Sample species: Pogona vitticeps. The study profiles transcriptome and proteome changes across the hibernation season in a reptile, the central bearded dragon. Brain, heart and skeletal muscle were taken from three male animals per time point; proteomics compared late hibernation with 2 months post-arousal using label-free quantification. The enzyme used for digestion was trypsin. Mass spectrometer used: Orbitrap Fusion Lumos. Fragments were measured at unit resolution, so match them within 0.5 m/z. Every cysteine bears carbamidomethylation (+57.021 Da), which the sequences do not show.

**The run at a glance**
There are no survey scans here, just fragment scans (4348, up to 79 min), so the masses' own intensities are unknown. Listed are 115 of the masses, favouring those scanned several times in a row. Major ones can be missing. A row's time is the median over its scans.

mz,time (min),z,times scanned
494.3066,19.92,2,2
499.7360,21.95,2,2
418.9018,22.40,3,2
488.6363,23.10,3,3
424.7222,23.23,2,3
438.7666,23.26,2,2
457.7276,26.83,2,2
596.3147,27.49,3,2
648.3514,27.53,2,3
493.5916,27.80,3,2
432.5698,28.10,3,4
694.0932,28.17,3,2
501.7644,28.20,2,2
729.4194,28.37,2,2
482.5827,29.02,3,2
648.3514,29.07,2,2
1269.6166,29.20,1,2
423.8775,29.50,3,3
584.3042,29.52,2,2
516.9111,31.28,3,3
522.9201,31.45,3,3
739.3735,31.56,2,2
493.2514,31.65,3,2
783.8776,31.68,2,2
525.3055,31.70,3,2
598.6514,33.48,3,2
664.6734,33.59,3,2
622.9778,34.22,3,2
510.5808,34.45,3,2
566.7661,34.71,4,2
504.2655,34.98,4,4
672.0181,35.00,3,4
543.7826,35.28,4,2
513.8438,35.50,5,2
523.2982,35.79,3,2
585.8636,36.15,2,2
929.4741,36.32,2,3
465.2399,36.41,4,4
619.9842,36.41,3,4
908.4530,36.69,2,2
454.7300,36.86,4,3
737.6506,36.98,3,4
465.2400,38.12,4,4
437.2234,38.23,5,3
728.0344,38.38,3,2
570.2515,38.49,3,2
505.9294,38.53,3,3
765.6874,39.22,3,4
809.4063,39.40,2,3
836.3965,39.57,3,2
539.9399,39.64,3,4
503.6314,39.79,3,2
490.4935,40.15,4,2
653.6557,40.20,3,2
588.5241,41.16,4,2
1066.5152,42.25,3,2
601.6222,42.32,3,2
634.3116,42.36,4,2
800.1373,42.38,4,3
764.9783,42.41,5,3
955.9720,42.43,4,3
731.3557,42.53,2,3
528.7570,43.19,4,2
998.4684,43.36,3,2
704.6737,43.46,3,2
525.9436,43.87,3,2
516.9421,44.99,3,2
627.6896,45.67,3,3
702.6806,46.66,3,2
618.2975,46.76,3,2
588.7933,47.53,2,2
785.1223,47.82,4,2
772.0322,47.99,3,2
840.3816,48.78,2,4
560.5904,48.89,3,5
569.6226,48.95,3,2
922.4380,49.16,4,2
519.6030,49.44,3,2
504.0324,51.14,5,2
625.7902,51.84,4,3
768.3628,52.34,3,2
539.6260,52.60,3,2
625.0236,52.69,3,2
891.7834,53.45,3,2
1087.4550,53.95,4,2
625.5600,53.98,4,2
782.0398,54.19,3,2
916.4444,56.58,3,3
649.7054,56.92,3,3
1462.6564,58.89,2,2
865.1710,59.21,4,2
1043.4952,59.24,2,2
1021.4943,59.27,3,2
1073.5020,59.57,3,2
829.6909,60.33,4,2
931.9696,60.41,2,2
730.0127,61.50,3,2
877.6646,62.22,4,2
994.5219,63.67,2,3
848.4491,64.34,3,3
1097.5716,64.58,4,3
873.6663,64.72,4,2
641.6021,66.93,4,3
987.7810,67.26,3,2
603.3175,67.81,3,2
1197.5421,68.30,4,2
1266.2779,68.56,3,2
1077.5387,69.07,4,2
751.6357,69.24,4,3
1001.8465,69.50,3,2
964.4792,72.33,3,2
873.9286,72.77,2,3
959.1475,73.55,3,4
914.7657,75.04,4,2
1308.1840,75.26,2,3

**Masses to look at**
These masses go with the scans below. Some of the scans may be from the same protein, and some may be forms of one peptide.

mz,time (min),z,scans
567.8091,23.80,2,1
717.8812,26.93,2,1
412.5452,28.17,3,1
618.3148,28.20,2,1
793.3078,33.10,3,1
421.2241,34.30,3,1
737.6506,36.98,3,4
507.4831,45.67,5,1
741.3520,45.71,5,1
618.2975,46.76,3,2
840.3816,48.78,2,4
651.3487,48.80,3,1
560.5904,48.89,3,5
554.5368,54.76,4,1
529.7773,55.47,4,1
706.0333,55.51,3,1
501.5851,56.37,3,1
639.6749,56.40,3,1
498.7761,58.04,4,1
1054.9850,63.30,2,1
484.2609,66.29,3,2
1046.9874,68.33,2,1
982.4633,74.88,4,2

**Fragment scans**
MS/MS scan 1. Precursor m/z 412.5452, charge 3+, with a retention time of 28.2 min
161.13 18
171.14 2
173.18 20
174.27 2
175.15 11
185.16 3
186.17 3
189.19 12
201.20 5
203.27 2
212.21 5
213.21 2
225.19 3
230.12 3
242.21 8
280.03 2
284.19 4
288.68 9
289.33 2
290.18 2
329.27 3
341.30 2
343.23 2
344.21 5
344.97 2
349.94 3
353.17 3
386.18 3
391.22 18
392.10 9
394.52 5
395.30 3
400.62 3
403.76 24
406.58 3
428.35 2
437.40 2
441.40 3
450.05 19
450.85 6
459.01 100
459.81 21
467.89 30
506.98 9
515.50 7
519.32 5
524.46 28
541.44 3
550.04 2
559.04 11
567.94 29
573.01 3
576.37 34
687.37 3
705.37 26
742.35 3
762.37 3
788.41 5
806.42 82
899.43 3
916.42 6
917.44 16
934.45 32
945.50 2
Labelled peaks: 175.15 = y1 +R, 290.18 = y2 +D, 391.22 = y3 +T, 519.32 = y4 +K, 576.37 = y5 +G, 288.68 = y5^2, 705.37 = y6 +E, 353.17 = y6^2, 806.42 = y7 +T, 403.76 = y7^2, 934.45 = y8 +Q, 467.89 = y8^2, 524.46 = y9^2 +I, 567.94 = y10^2 +S, 189.19 = b2 +TS, 687.37 = y6-H2O, 788.41 = y7-H2O, 917.44 = y8-NH3, 459.01 = y8-H2O^2, 559.04 = y10-H2O^2, 284.19 = b3-H2O, 161.13 = a2
Interpretation: TSIQTEGKTDR
Chance of being right: 0.99
Competing matches: none

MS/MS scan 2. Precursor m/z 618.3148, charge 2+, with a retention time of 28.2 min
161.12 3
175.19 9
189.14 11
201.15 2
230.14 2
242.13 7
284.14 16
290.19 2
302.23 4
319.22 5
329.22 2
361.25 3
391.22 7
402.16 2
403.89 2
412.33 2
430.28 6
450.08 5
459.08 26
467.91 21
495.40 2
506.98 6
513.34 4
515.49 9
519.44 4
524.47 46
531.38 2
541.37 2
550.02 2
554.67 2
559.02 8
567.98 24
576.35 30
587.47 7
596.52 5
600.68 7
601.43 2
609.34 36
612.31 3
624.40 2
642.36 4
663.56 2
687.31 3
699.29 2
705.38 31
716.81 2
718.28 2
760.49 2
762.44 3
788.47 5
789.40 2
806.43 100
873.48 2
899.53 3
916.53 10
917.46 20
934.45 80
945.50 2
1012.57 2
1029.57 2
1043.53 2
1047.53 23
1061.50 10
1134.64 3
Same neutral mass as scan 1, in a different charge state and at about the same time. Shared peaks include that scan's y4, y5, y6, y7, y8, y8^2, y9^2 and y10^2.
Labelled peaks: 175.19 = y1 +R, 290.19 = y2 +D, 391.22 = y3 +T, 519.44 = y4 +K, 576.35 = y5 +G, 705.38 = y6 +E, 806.43 = y7 +T, 934.45 = y8 +Q, 467.91 = y8^2, 1047.53 = y9 +I, 524.47 = y9^2, 1134.64 = y10 +S, 567.98 = y10^2, 189.14 = b2 +TS, 302.23 = b3 +I, 430.28 = b4 +Q, 531.38 = b5 +T, 1061.50 = b10, 687.31 = y6-H2O, 788.47 = y7-H2O, 916.53 = y8-H2O, 917.46 = y8-NH3, 1029.57 = y9-H2O, 515.49 = y9-H2O^2, 284.14 = b3-H2O, 412.33 = b4-H2O, 513.34 = b5-H2O, 642.36 = b6-H2O, 1043.53 = b10-H2O, 161.12 = a2, 609.34 = precursor-H2O^2
Interpretation: TSIQTEGKTDR
Chance of being right: 0.99
Competing matches: none

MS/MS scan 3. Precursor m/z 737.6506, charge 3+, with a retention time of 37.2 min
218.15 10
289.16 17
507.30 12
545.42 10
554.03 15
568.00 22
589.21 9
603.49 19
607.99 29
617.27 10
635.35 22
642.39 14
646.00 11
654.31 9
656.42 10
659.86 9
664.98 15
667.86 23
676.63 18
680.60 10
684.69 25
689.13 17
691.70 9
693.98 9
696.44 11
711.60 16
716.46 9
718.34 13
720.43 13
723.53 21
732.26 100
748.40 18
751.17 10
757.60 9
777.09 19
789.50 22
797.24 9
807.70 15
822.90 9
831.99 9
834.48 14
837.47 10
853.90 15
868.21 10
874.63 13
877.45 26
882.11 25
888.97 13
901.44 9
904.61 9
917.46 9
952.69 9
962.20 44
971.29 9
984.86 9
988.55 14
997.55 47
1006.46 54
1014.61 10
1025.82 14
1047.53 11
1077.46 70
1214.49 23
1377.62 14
Labelled peaks: none made
Interpretation: none found

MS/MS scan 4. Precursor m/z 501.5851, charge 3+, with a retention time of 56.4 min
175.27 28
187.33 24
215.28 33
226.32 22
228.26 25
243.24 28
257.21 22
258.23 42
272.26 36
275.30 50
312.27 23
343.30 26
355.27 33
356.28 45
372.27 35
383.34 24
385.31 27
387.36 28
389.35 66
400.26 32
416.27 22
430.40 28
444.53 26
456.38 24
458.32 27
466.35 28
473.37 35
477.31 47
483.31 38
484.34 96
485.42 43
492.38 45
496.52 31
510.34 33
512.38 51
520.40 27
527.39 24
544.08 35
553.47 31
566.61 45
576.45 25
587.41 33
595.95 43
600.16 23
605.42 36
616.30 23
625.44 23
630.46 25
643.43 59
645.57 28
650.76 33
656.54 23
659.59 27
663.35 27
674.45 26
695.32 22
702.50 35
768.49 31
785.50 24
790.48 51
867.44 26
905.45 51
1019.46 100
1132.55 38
Labelled peaks: 175.27 = y1 +R, 312.27 = y2 +H, 512.38 = y4 +TV, 643.43 = y5 +M, 790.48 = y6 +F, 905.45 = y7 +D, 1019.46 = y8 +N, 510.34 = y8^2, 1132.55 = y9 +I, 616.30 = y10^2 +V, 702.50 = y12^2 +DG, 215.28 = b2 +VD, 272.26 = b3 +G, 484.34 = b5 +VI, 496.52 = b9^2, 625.44 = y5-H2O, 466.35 = b5-H2O, 587.41 = b11-H2O^2, 343.30 = a4, 456.38 = a5
Interpretation: VDGVINDFMTVHR
Chance of being right: 0.99
Competing matches: none

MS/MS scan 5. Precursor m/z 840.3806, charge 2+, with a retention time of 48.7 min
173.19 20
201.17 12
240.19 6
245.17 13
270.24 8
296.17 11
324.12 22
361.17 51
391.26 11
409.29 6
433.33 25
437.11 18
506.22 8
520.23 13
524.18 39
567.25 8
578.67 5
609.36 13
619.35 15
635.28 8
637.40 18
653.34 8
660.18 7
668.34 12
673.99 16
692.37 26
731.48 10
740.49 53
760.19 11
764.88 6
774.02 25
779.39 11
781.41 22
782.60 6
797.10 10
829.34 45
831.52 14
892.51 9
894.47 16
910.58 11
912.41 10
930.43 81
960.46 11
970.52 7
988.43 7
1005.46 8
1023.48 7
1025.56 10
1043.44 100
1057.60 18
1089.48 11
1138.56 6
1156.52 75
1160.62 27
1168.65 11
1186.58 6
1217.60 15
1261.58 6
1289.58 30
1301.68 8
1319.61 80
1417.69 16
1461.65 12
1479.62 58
Labelled peaks: 391.26 = y3 +KED, 520.23 = y4 +E, 635.28 = y5 +D, 692.37 = y6 +G, 829.34 = y7 +H, 930.43 = y8 +T, 1043.44 = y9 +I, 1156.52 = y10 +I, 578.67 = y10^2, 1319.61 = y11 +Y, 660.18 = y11^2, 1479.62 = y12 +C, 740.49 = y12^2, 797.10 = y13^2 +L, 201.17 = b2 +SL, 361.17 = b3 +C, 524.18 = b4 +Y, 637.40 = b5 +I, 988.43 = b8 +ITH, 1160.62 = b10 +GD, 1289.58 = b11 +E, 1417.69 = b12 +K, 774.02 = b13^2 +E, 245.17 = y2-H2O, 912.41 = y8-H2O, 1138.56 = y10-H2O, 1301.68 = y11-H2O, 1461.65 = y12-H2O, 731.48 = y12-H2O^2, 506.22 = b4-H2O, 619.35 = b5-H2O, 970.52 = b8-H2O, 764.88 = b13-H2O^2, 173.19 = a2, 609.36 = a5, 960.46 = a8, 1261.58 = a11, 831.52 = precursor-H2O^2
Interpretation: SLCYIITHGDEKED
Chance of being right: 0.99
Competing matches: none

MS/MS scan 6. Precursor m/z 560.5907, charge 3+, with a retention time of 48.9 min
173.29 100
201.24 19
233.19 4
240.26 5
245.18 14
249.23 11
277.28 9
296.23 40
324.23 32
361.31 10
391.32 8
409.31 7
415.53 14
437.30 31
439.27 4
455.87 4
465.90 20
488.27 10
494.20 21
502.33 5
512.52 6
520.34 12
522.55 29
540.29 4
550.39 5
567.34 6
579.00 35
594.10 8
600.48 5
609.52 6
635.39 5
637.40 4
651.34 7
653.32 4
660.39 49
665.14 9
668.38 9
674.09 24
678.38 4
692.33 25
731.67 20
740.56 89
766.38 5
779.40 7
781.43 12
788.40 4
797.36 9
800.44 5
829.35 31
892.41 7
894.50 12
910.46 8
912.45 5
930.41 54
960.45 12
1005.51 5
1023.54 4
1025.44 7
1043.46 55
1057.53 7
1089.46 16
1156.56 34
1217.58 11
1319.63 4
Same neutral mass as scan 5, in a different charge state and at about the same time. The peaks in common include that scan's y8, y9, y10, y10^2, y11, y11^2, y12^2 and y13^2.
Labelled peaks: 391.32 = y3 +KED, 520.34 = y4 +E, 635.39 = y5 +D, 692.33 = y6 +G, 829.35 = y7 +H, 415.53 = y7^2, 277.28 = y7^3, 930.41 = y8 +T, 465.90 = y8^2, 1043.46 = y9 +I, 522.55 = y9^2, 1156.56 = y10 +I, 579.00 = y10^2, 1319.63 = y11 +Y, 660.39 = y11^2, 740.56 = y12^2 +C, 494.20 = y12^3, 797.36 = y13^2 +L, 201.24 = b2 +SL, 361.31 = b3 +C, 637.40 = b5 +YI, 245.18 = y2-H2O, 502.33 = y4-H2O, 912.45 = y8-H2O, 1025.44 = y9-H2O, 651.34 = y11-H2O^2, 173.29 = a2
Interpretation: SLCYIITHGDEKED
Chance of being right: 0.99
Competing matches: none

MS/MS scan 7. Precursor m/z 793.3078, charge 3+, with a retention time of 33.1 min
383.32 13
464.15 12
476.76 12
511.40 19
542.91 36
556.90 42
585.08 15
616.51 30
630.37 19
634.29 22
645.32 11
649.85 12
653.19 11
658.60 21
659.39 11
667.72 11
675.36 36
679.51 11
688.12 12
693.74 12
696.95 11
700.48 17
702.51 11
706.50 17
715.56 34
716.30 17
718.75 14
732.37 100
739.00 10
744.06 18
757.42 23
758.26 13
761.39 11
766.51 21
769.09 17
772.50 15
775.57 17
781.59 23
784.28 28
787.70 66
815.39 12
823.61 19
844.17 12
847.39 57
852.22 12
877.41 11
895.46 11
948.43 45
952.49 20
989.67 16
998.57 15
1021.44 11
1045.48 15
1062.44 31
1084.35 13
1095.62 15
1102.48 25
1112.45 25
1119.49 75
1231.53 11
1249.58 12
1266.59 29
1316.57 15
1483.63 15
Labelled peaks: 464.15 = y3 +CER, 675.36 = y5 +PN, 732.37 = y6 +G, 847.39 = y7 +D, 948.43 = y8 +T, 1062.44 = y9 +N, 1119.49 = y10 +G, 1266.59 = y11 +F, 1483.63 = y13 +GC, 998.57 = y18^2, 1095.62 = y20^2 +GH, 383.32 = b4, 634.29 = b7 +GGH, 895.46 = b9 +CT, 952.49 = b10 +G, 476.76 = b10^2, 1112.45 = b11 +C, 556.90 = b11^2, 630.37 = b12^2 +F, 1316.57 = b13 +G, 715.56 = b14^2 +N, 766.51 = b15^2 +T, 852.22 = b17^2 +DG, 1045.48 = y9-NH3, 1249.58 = y11-NH3, 877.41 = b9-H2O, 649.85 = b13-H2O^2, 757.42 = b15-H2O^2, 1102.48 = b21^2 or y10-NH3, 787.70 = precursor-H2O^3
Interpretation: STGHGGHCTGCFGNTDGPNCER
Chance of being right: 0.99
Competing matches: none

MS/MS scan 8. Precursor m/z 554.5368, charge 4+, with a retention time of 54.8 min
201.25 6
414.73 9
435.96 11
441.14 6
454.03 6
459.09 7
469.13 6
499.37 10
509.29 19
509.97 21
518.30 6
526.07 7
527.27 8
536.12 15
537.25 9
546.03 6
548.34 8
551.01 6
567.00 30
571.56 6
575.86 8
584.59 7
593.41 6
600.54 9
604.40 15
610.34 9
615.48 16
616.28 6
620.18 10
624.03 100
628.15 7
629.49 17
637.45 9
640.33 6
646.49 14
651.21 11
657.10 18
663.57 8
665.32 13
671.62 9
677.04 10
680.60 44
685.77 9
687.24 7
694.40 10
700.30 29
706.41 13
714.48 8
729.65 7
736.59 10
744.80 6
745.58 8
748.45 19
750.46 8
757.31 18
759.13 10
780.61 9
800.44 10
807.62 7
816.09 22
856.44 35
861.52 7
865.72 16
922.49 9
Labelled peaks: 435.96 = y7^2, 509.29 = y8^2 +F, 567.00 = y9^2 +D, 624.03 = y10^2 +N, 680.60 = y11^2 +I, 816.09 = y14^2 +DGV, 865.72 = y15^2 +V, 700.30 = b6, 757.31 = b7 +G, 856.44 = b8 +V, 469.13 = b4-NH3, 620.18 = y16^3 or y5-H2O
Interpretation: VEEKVDGVINDFMTVHRAR
Chance of being right: 0.99
Competing matches: none

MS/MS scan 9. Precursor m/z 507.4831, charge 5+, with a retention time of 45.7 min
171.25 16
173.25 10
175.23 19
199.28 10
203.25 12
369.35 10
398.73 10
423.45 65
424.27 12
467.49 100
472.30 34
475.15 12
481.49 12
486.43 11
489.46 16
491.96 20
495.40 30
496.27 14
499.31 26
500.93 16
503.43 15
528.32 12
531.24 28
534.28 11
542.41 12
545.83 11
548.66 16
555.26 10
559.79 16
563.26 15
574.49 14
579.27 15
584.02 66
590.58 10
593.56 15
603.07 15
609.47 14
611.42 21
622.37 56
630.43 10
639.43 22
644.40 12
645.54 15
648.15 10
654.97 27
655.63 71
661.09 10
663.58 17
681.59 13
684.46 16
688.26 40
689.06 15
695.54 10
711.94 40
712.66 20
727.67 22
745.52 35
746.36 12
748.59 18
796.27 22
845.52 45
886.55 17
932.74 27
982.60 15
Labelled peaks: 175.23 = y1 +R, 563.26 = y4 +LQF, 748.59 = y6 +GK, 423.45 = y7^2 +P, 982.60 = y8 +H, 491.96 = y8^2, 663.58 = y11^2 +TEL, 727.67 = y12^2 +K, 796.27 = y13^2 +H, 932.74 = y16^2 +SSV, 622.37 = y16^3, 688.26 = y18^3 +VV, 711.94 = y19^3 +A, 745.52 = y20^3 +T, 203.25 = b2 +TT, 472.30 = b5 +PTA, 655.63 = b13^2, 845.52 = y7 or y14^2
Interpretation: TTPTAVVSSVHKTELHPGKLQFR
Chance of being right: 0.99
Competing matches: none

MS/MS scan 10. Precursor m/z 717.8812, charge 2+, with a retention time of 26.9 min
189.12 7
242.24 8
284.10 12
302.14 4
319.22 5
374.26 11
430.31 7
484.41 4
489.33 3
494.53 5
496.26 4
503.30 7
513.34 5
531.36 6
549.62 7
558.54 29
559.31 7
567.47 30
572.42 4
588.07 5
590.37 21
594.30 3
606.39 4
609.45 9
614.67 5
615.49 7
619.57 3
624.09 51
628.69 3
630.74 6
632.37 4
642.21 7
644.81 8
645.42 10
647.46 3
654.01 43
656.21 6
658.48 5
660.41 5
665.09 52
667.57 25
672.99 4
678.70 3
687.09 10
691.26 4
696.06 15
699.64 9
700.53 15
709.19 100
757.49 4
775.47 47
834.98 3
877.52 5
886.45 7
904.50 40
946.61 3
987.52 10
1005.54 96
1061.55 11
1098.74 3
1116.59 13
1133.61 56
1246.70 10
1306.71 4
Against scan 2, the neutral mass is about 199.13 Da heavier. Shared peaks include that scan's b2, b3, b4, b5 and b10. Shifted by that mass: that scan's y1 to 374.26 (y3 here), y2 to 489.33 (y4 here), y3 to 590.37 (y5 here), y5 to 775.47 (y7 here), y6 to 904.50 (y8 here).
Labelled peaks: 374.26 = y3 +RAK, 489.33 = y4 +D, 590.37 = y5 +T, 775.47 = y7 +GK, 904.50 = y8 +E, 1005.54 = y9 +T, 1133.61 = y10 +Q, 567.47 = y10^2, 1246.70 = y11 +I, 624.09 = y11^2, 667.57 = y12^2 +S, 189.12 = b2 +TS, 302.14 = b3 +I, 430.31 = b4 +Q, 531.36 = b5 +T, 660.41 = b6 +E, 946.61 = b9 +GKT, 1061.55 = b10 +D, 609.45 = b11^2 +R, 644.81 = b12^2 +A, 572.42 = y5-H2O, 700.53 = y6-H2O, 757.49 = y7-H2O, 886.45 = y8-H2O, 987.52 = y9-H2O, 1116.59 = y10-NH3, 558.54 = y10-H2O^2, 284.10 = b3-H2O, 513.34 = b5-H2O, 632.37 = a6, 709.19 = precursor-H2O^2
Interpretation: TSIQTEGKTDRAK
Chance of being right: 0.99
Competing matches: none

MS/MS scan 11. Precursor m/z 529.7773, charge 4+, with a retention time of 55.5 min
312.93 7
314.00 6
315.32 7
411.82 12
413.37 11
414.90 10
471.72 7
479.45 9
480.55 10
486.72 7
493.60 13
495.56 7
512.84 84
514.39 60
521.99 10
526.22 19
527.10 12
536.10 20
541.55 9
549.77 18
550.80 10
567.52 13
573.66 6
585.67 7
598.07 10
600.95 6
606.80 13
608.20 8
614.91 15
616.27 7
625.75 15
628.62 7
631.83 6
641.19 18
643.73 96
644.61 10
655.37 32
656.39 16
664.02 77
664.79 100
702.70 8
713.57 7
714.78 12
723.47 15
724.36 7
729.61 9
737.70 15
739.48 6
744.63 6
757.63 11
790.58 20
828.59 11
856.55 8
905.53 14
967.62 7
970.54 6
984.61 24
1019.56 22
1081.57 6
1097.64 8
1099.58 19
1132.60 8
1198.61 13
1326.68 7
Compared with scan 4, the neutral mass is about 613.35 Da heavier. Shared peaks include that scan's y6, y7, y8, y9, y10^2 and y12^2. Moved by the same mass: that scan's b2 to 828.59 (b7 here), b5 to 1097.64 (b10 here).
Labelled peaks: 790.58 = y6, 905.53 = y7 +D, 1019.56 = y8 +N, 1132.60 = y9 +I, 616.27 = y10^2 +V, 702.70 = y12^2 +DG, 713.57 = b6, 828.59 = b7 +D, 414.90 = b7^2, 984.61 = b9 +GV, 1097.64 = b10 +I, 549.77 = b10^2, 606.80 = b11^2 +N, 1326.68 = b12 +D, 664.02 = b12^2, 737.70 = b13^2 +F, 967.62 = b9-NH3
Interpretation: KVEEKVDGVINDFMTVHR
Chance of being right: 0.99
Competing matches: none

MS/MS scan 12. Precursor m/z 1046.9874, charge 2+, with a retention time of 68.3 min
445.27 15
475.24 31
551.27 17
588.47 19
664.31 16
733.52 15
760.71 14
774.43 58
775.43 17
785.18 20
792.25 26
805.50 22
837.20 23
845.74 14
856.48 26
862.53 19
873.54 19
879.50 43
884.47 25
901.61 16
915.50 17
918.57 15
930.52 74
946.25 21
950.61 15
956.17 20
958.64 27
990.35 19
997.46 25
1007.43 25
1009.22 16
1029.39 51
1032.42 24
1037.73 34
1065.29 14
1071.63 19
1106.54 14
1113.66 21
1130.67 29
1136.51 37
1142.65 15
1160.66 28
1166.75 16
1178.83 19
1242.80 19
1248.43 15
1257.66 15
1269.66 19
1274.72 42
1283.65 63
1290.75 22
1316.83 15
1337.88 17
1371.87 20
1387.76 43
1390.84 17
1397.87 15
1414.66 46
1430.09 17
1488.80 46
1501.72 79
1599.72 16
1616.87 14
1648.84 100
Labelled peaks: 551.27 = y4, 664.31 = y5 +I, 879.50 = y7 +SQ, 1007.43 = y8 +Q, 1136.51 = y9 +E, 1283.65 = y10 +F, 1414.66 = y11 +M, 1501.72 = y12 +S, 1648.84 = y13 +F, 445.27 = b5, 774.43 = y6-H2O, 862.53 = y7-NH3, 1037.73 = precursor-H2O^2
Interpretation: GSSNVFSMFEQSQIQEFK
Chance of being right: 0.99
Competing matches: none

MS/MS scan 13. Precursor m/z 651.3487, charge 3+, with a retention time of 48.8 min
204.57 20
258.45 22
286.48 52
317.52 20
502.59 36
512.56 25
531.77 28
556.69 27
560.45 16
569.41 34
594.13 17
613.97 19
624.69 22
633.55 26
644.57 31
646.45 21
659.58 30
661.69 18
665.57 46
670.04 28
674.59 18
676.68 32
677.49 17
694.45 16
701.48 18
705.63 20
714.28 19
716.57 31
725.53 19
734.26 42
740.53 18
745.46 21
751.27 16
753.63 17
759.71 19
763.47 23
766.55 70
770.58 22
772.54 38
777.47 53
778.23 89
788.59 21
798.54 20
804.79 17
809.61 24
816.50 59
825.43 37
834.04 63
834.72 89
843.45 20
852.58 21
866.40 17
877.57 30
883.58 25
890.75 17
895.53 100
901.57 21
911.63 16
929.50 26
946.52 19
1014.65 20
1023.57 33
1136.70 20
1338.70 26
Labelled peaks: 317.52 = y3 +LGK, 502.59 = y5 +GQ, 665.57 = y6 +Y, 766.55 = y7 +T, 895.53 = y8 +E, 1023.57 = y9 +K, 512.56 = y9^2, 1136.70 = y10 +L, 1338.70 = y12 +SD, 670.04 = y12^2, 734.26 = y13^2 +K, 777.47 = y14^2 +S, 834.04 = y15^2 +I, 556.69 = y15^3, 890.75 = y16^2 +I, 701.48 = b7, 816.50 = b8 +D, 929.50 = b9 +L, 644.57 = b12^2 +KET, 877.57 = y8-H2O, 798.54 = b8-H2O, 745.46 = b14-H2O^2, 809.61 = b15-H2O^2, 594.13 = b11^2 or y16^3
Interpretation: DGIISKSDLKETYGQLGK
Chance of being right: 0.99
Competing matches: none

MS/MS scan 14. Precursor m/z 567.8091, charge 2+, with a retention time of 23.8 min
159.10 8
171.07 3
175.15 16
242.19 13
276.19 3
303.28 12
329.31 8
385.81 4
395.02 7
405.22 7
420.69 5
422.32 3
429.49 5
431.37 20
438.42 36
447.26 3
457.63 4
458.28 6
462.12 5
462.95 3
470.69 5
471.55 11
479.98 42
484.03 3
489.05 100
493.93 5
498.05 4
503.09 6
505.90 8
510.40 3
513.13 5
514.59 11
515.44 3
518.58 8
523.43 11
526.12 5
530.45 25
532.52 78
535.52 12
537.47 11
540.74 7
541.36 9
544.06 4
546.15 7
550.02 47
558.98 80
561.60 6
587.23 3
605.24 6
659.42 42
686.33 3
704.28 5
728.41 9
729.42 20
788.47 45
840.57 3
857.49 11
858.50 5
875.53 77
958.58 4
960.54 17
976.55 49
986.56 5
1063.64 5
Labelled peaks: 175.15 = y1 +R, 303.28 = y2 +K, 431.37 = y3 +K, 530.45 = y4 +V, 659.42 = y5 +E, 788.47 = y6 +E, 875.53 = y7 +S, 438.42 = y7^2, 976.55 = y8 +T, 489.05 = y8^2, 1063.64 = y9 +S, 532.52 = y9^2, 159.10 = b2 +AS, 605.24 = b6, 704.28 = b7 +V, 960.54 = b9 +KK, 857.49 = y7-H2O, 958.58 = y8-H2O, 479.98 = y8-H2O^2, 523.43 = y9-H2O^2, 242.19 = b3-H2O, 329.31 = b4-H2O, 458.28 = b5-H2O, 587.23 = b6-H2O, 686.33 = b7-H2O, 558.98 = precursor-H2O^2
Interpretation: ASTSEEVKKR
Chance of being right: 0.99
Competing matches: none

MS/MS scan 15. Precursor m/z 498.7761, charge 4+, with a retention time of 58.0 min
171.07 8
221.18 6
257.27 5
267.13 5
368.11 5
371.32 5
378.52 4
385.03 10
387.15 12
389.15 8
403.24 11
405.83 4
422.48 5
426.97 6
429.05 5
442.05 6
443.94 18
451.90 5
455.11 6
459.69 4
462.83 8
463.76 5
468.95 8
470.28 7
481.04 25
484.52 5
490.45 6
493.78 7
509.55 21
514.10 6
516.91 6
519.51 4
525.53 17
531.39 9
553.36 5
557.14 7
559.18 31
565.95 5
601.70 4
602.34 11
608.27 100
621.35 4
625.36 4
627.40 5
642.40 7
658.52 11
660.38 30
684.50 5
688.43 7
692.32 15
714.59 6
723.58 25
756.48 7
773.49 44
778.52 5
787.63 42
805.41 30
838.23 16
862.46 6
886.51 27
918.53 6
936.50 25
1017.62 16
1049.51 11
Labelled peaks: 403.24 = y3 +KQK, 531.39 = y4 +Q, 660.38 = y5 +E, 773.49 = y6 +L, 886.51 = y7 +L, 443.94 = y7^2, 1017.62 = y8 +M, 509.55 = y8^2, 565.95 = y9^2 +L, 723.58 = y12^2 +EDA, 787.63 = y13^2 +K, 525.53 = y13^3, 838.23 = y14^2 +T, 559.18 = y14^3, 608.27 = y15^3 +F, 171.07 = b2 +GI, 862.46 = b8, 642.40 = y5-H2O, 756.48 = y6-NH3, 387.15 = y6^2 or b7-H2O^2
Interpretation: GIFTKEDALMLLEQKQK
Chance of being right: 0.99
Competing matches: none

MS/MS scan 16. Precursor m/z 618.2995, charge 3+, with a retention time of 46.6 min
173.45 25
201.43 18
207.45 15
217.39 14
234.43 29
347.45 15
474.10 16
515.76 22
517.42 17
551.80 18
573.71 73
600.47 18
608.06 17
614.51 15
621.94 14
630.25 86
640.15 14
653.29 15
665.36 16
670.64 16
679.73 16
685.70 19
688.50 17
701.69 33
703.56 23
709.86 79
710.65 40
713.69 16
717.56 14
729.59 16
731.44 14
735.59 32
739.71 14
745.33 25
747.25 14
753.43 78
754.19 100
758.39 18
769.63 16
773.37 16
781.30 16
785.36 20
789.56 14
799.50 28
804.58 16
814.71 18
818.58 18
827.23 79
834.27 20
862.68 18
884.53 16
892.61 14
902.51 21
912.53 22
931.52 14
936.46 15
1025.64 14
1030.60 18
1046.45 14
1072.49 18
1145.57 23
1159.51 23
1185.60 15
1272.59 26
Labelled peaks: 517.42 = y5, 902.51 = y8 +NRD, 1030.60 = y9 +Q, 515.76 = y9^2, 1145.57 = y10 +D, 573.71 = y10^2, 630.25 = y11^2 +I, 709.86 = y12^2 +C, 753.43 = y13^2 +S, 827.23 = y14^2 +F, 551.80 = y14^3, 862.68 = y15^2 +A, 754.19 = b13^2, 688.50 = b12-H2O^2
Interpretation: EAFSCIDQNRDGIISK
Chance of being right: 0.99
Competing matches: none

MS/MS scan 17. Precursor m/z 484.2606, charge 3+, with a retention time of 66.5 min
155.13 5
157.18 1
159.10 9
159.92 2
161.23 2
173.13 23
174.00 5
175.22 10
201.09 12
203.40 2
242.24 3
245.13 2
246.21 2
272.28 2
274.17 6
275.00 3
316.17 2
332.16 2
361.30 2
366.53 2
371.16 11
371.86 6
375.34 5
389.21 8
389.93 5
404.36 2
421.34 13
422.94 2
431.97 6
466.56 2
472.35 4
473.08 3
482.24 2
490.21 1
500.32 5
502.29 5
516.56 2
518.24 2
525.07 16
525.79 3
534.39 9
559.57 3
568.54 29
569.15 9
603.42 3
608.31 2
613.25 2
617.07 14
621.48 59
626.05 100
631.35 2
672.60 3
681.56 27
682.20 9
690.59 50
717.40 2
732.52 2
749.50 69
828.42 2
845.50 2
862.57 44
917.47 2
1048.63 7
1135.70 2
Labelled peaks: none made
Interpretation: no reliable match

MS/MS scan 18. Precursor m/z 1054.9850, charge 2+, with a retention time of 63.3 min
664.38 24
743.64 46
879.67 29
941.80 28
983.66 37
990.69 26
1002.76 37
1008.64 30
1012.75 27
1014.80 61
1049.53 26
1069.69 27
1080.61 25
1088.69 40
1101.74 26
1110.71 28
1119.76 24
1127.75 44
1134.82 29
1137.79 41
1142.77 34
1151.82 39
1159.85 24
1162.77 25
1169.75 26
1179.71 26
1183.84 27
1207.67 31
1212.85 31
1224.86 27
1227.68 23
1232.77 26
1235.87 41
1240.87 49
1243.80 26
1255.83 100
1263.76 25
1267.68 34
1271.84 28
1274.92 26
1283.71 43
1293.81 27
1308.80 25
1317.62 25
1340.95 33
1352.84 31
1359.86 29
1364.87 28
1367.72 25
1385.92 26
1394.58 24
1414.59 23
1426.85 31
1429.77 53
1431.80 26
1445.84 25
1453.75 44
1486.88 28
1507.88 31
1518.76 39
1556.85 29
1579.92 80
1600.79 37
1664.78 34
Against scan 12, the neutral mass is about 16.00 Da heavier. The peaks in common include that scan's y5, y7 and y10. Shifted by that mass: scan 12's y13 to 1664.78.
Labelled peaks: 664.38 = y5, 879.67 = y7 +SQ, 1283.71 = y10 +FEQ, 1664.78 = y13 +FSM[Oxidation], 1317.62 = b12
Interpretation: GSSNVFSM[Oxidation]FEQSQIQEFK
Chance of being right: 0.90
Competing matches: none

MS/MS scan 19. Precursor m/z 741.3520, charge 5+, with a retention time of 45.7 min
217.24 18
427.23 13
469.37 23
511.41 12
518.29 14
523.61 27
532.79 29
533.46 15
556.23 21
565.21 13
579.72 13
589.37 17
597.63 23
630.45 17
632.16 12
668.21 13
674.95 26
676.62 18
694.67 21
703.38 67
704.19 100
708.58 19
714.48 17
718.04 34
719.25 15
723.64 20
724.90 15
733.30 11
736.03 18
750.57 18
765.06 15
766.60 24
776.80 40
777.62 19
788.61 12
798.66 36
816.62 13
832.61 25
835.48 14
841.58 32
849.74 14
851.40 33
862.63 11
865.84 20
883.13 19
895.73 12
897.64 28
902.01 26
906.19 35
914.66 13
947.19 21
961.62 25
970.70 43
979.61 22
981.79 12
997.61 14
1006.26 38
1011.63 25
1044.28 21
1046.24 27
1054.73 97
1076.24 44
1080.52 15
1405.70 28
Labelled peaks: none made
Interpretation: unidentified

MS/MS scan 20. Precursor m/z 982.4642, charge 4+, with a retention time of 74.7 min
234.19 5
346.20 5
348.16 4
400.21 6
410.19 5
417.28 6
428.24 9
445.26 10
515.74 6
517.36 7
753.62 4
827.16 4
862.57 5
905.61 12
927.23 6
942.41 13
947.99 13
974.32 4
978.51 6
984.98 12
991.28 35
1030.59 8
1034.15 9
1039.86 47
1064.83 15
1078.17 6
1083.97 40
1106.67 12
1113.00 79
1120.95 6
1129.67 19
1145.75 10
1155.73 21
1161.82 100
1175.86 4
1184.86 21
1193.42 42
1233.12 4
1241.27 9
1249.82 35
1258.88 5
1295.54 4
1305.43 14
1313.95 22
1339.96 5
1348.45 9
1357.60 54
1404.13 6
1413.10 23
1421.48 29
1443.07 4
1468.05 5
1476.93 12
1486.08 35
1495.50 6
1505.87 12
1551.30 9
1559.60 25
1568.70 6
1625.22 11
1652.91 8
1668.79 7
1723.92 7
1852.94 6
Relative to scan 16, the neutral mass is about 2073.95 Da heavier. Shared peaks include that scan's y5, y9, y9^2, y10, y13^2 and y15^2.
Labelled peaks: 234.19 = y2 +SK, 517.36 = y5 +GII, 1030.59 = y9, 515.74 = y9^2, 1145.75 = y10 +D, 1258.88 = y11 +I, 1505.87 = y13 +SC, 753.62 = y13^2, 1652.91 = y14 +F, 1723.92 = y15 +A, 862.57 = y15^2, 1852.94 = y16 +E, 927.23 = y16^2, 991.28 = y17^2 +K, 1064.83 = y18^2 +F, 1193.42 = y20^2 +QE, 1249.82 = y21^2 +I, 1313.95 = y22^2 +Q, 1357.60 = y23^2 +S, 905.61 = y23^3, 1421.48 = y24^2 +Q, 947.99 = y24^3, 1486.08 = y25^2 +E, 1559.60 = y26^2 +F, 1039.86 = y26^3, 1625.22 = y27^2 +M, 1083.97 = y27^3, 1113.00 = y28^3 +S, 1161.82 = y29^3 +F, 346.20 = b4, 445.26 = b5 +V, 974.32 = b17^2, 1348.45 = y23-H2O^2, 1476.93 = y25-H2O^2, 984.98 = y25-H2O^3, 1106.67 = y28-H2O^3, 1155.73 = y29-H2O^3, 428.24 = b5-NH3, 417.28 = a5
Interpretation: GSSNVFSMFEQSQIQEFKEAFSCIDQNRDGIISK
Chance of being right: 0.99
Competing matches: none

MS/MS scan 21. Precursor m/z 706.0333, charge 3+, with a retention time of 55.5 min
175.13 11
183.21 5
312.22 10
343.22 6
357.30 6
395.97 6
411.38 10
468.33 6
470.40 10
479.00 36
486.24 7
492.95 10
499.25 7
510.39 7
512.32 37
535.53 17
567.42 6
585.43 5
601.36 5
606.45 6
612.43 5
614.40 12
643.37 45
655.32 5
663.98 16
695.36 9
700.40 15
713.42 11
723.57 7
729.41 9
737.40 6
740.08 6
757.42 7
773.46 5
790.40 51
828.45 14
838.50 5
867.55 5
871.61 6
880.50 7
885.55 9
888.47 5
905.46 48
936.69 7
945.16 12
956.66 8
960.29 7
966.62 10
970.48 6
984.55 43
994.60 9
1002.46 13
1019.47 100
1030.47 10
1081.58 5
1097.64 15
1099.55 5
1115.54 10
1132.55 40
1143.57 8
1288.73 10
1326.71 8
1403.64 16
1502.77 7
The same neutral mass as scan 11, in a different charge state and at about the same time. Shared peaks include scan 11's b11^2, b12, b12^2, b13^2, y6, y7, y8 and y9.
Labelled peaks: 175.13 = y1 +R, 312.22 = y2 +H, 512.32 = y4 +TV, 643.37 = y5 +M, 790.40 = y6 +F, 905.46 = y7 +D, 1019.47 = y8 +N, 510.39 = y8^2, 1132.55 = y9 +I, 1288.73 = y11 +GV, 1403.64 = y12 +D, 1502.77 = y13 +V, 880.50 = y15^2 +EK, 945.16 = y16^2 +E, 994.60 = y17^2 +V, 486.24 = b4, 614.40 = b5 +K, 713.42 = b6 +V, 828.45 = b7 +D, 885.55 = b8 +G, 984.55 = b9 +V, 492.95 = b9^2, 1097.64 = b10 +I, 606.45 = b11^2 +N, 1326.71 = b12 +D, 663.98 = b12^2, 737.40 = b13^2 +F, 773.46 = y6-NH3, 888.47 = y7-NH3, 1002.46 = y8-NH3, 1115.54 = y9-NH3, 871.61 = y15-H2O^2, 468.33 = b4-H2O, 695.36 = b6-H2O, 867.55 = b8-H2O, 966.62 = b9-H2O, 411.38 = y3 or y10^3, 700.40 = precursor-H2O^3
Interpretation: KVEEKVDGVINDFMTVHR
Chance of being right: 0.99
Competing matches: none

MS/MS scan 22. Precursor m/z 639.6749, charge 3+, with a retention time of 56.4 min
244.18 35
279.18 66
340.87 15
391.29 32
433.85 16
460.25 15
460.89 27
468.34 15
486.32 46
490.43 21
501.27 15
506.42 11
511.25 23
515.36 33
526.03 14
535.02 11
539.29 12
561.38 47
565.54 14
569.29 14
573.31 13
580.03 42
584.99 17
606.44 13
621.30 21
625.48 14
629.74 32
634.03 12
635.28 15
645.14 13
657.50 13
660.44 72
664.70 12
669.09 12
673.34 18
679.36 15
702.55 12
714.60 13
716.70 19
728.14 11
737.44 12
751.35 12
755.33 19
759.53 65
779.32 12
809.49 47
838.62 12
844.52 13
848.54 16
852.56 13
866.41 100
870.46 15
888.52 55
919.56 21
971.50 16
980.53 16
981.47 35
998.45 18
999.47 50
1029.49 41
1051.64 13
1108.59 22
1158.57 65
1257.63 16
Labelled peaks: 244.18 = y2 +PK, 391.29 = y3 +F, 490.43 = y4 +V, 561.38 = y5 +A, 660.44 = y6 +V, 759.53 = y7 +V, 888.52 = y8 +E, 1051.64 = y9 +Y, 1108.59 = y10 +G, 716.70 = y13^2 +PPE, 486.32 = b4, 340.87 = b6^2 +PP, 809.49 = b7 +E, 866.41 = b8 +G, 433.85 = b8^2, 1029.49 = b9 +Y, 515.36 = b9^2, 1158.57 = b10 +E, 580.03 = b10^2, 1257.63 = b11 +V, 629.74 = b11^2, 714.60 = b13^2 +VA, 468.34 = b4-H2O, 506.42 = b9-H2O^2, 634.03 = precursor-H2O^3
Interpretation: ERVTPPEGYEVVAVFPK
Chance of being right: 0.99
Competing matches: none

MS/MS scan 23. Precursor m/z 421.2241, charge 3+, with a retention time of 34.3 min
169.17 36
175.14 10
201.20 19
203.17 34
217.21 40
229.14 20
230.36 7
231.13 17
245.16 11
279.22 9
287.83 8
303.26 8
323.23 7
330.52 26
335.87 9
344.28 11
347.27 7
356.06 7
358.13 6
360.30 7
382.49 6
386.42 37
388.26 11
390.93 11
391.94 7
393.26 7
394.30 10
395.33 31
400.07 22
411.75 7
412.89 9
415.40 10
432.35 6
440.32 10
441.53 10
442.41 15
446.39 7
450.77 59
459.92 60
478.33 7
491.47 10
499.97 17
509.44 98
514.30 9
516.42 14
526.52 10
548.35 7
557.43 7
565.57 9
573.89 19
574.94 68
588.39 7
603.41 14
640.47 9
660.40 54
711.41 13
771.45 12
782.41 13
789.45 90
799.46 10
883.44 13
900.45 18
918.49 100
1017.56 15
Labelled peaks: 175.14 = y1 +R, 388.26 = y3 +NV, 516.42 = y4 +K, 603.41 = y5 +S, 660.40 = y6 +G, 789.45 = y7 +E, 395.33 = y7^2, 918.49 = y8 +E, 459.92 = y8^2, 1017.56 = y9 +V, 509.44 = y9^2, 574.94 = y10^2 +M, 245.16 = b2 +IM, 344.28 = b3 +V, 771.45 = y7-H2O, 386.42 = y7-H2O^2, 900.45 = y8-H2O, 450.77 = y8-H2O^2, 217.21 = a2, 330.52 = b6^2 or y6^2, 415.40 = precursor-H2O^3
Interpretation: IMVEEGSKNVR
Chance of being right: 0.99
Competing matches: none

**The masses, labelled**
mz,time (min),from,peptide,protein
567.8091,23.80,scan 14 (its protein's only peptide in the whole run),ASTSEEVKKR,CFL1 (rests on one peptide)
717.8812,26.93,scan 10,TSIQTEGKTDRAK,CTNNA3
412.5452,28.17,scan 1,TSIQTEGKTDR,CTNNA3
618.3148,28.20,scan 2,TSIQTEGKTDR,CTNNA3
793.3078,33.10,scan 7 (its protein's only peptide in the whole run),STGHGGHCTGCFGNTDGPNCER,LAMC1 (rests on one peptide)
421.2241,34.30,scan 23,IMVEEGSKNVR,PDHX
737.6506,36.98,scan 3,unknown,-
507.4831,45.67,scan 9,TTPTAVVSSVHKTELHPGKLQFR,PDHX
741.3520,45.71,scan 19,unknown,-
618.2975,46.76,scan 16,EAFSCIDQNRDGIISK,MYL7
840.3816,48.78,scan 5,SLCYIITHGDEKED,MYL7
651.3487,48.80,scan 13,DGIISKSDLKETYGQLGK,MYL7
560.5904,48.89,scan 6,SLCYIITHGDEKED,MYL7
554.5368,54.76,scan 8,VEEKVDGVINDFMTVHRAR,Phospholipase A2 inhibitor alpha-like protein (A0A6J0UB20)
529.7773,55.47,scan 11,KVEEKVDGVINDFMTVHR,Phospholipase A2 inhibitor alpha-like protein (A0A6J0UB20)
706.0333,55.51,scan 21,KVEEKVDGVINDFMTVHR,Phospholipase A2 inhibitor alpha-like protein (A0A6J0UB20)
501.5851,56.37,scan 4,VDGVINDFMTVHR,Phospholipase A2 inhibitor alpha-like protein (A0A6J0UB20)
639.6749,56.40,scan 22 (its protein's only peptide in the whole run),ERVTPPEGYEVVAVFPK,PDLIM1 (rests on one peptide)
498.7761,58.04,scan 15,GIFTKEDALMLLEQKQK,PDHX
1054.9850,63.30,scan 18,GSSNVFSM[Oxidation]FEQSQIQEFK,MYL7
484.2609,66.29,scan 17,unknown,-
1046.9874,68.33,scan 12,GSSNVFSMFEQSQIQEFK,MYL7
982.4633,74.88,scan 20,GSSNVFSMFEQSQIQEFKEAFSCIDQNRDGIISK,MYL7

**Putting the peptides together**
- Scans 1, 2 and 10: 2 peptides of Catenin alpha-3 isoform X1 (CTNNA3, A0ABM5G0V6). These scans cover residues 650-662 of its 896 residues.
- Scans 4, 8, 11 and 21: 3 peptides of Phospholipase A2 inhibitor alpha-like protein (LOC110083680, A0A6J0UB20). These scans cover residues 37-56 of its 167 residues.
- Scans 5, 6, 12, 13, 16, 18 and 20: 5 peptides of Myosin regulatory light chain 2, atrial isoform (MYL7, A0A6J0UJ33). These scans cover residues 18-63 and 159-172 of its 172 residues.
- Scans 9, 15 and 23: 3 peptides of Dihydrolipoamide acetyltransferase component of pyruvate dehydrogenase complex (PDHX, A0A6J0SUB9). These scans cover residues 107-117, 155-177 and 203-219 of its 498 residues.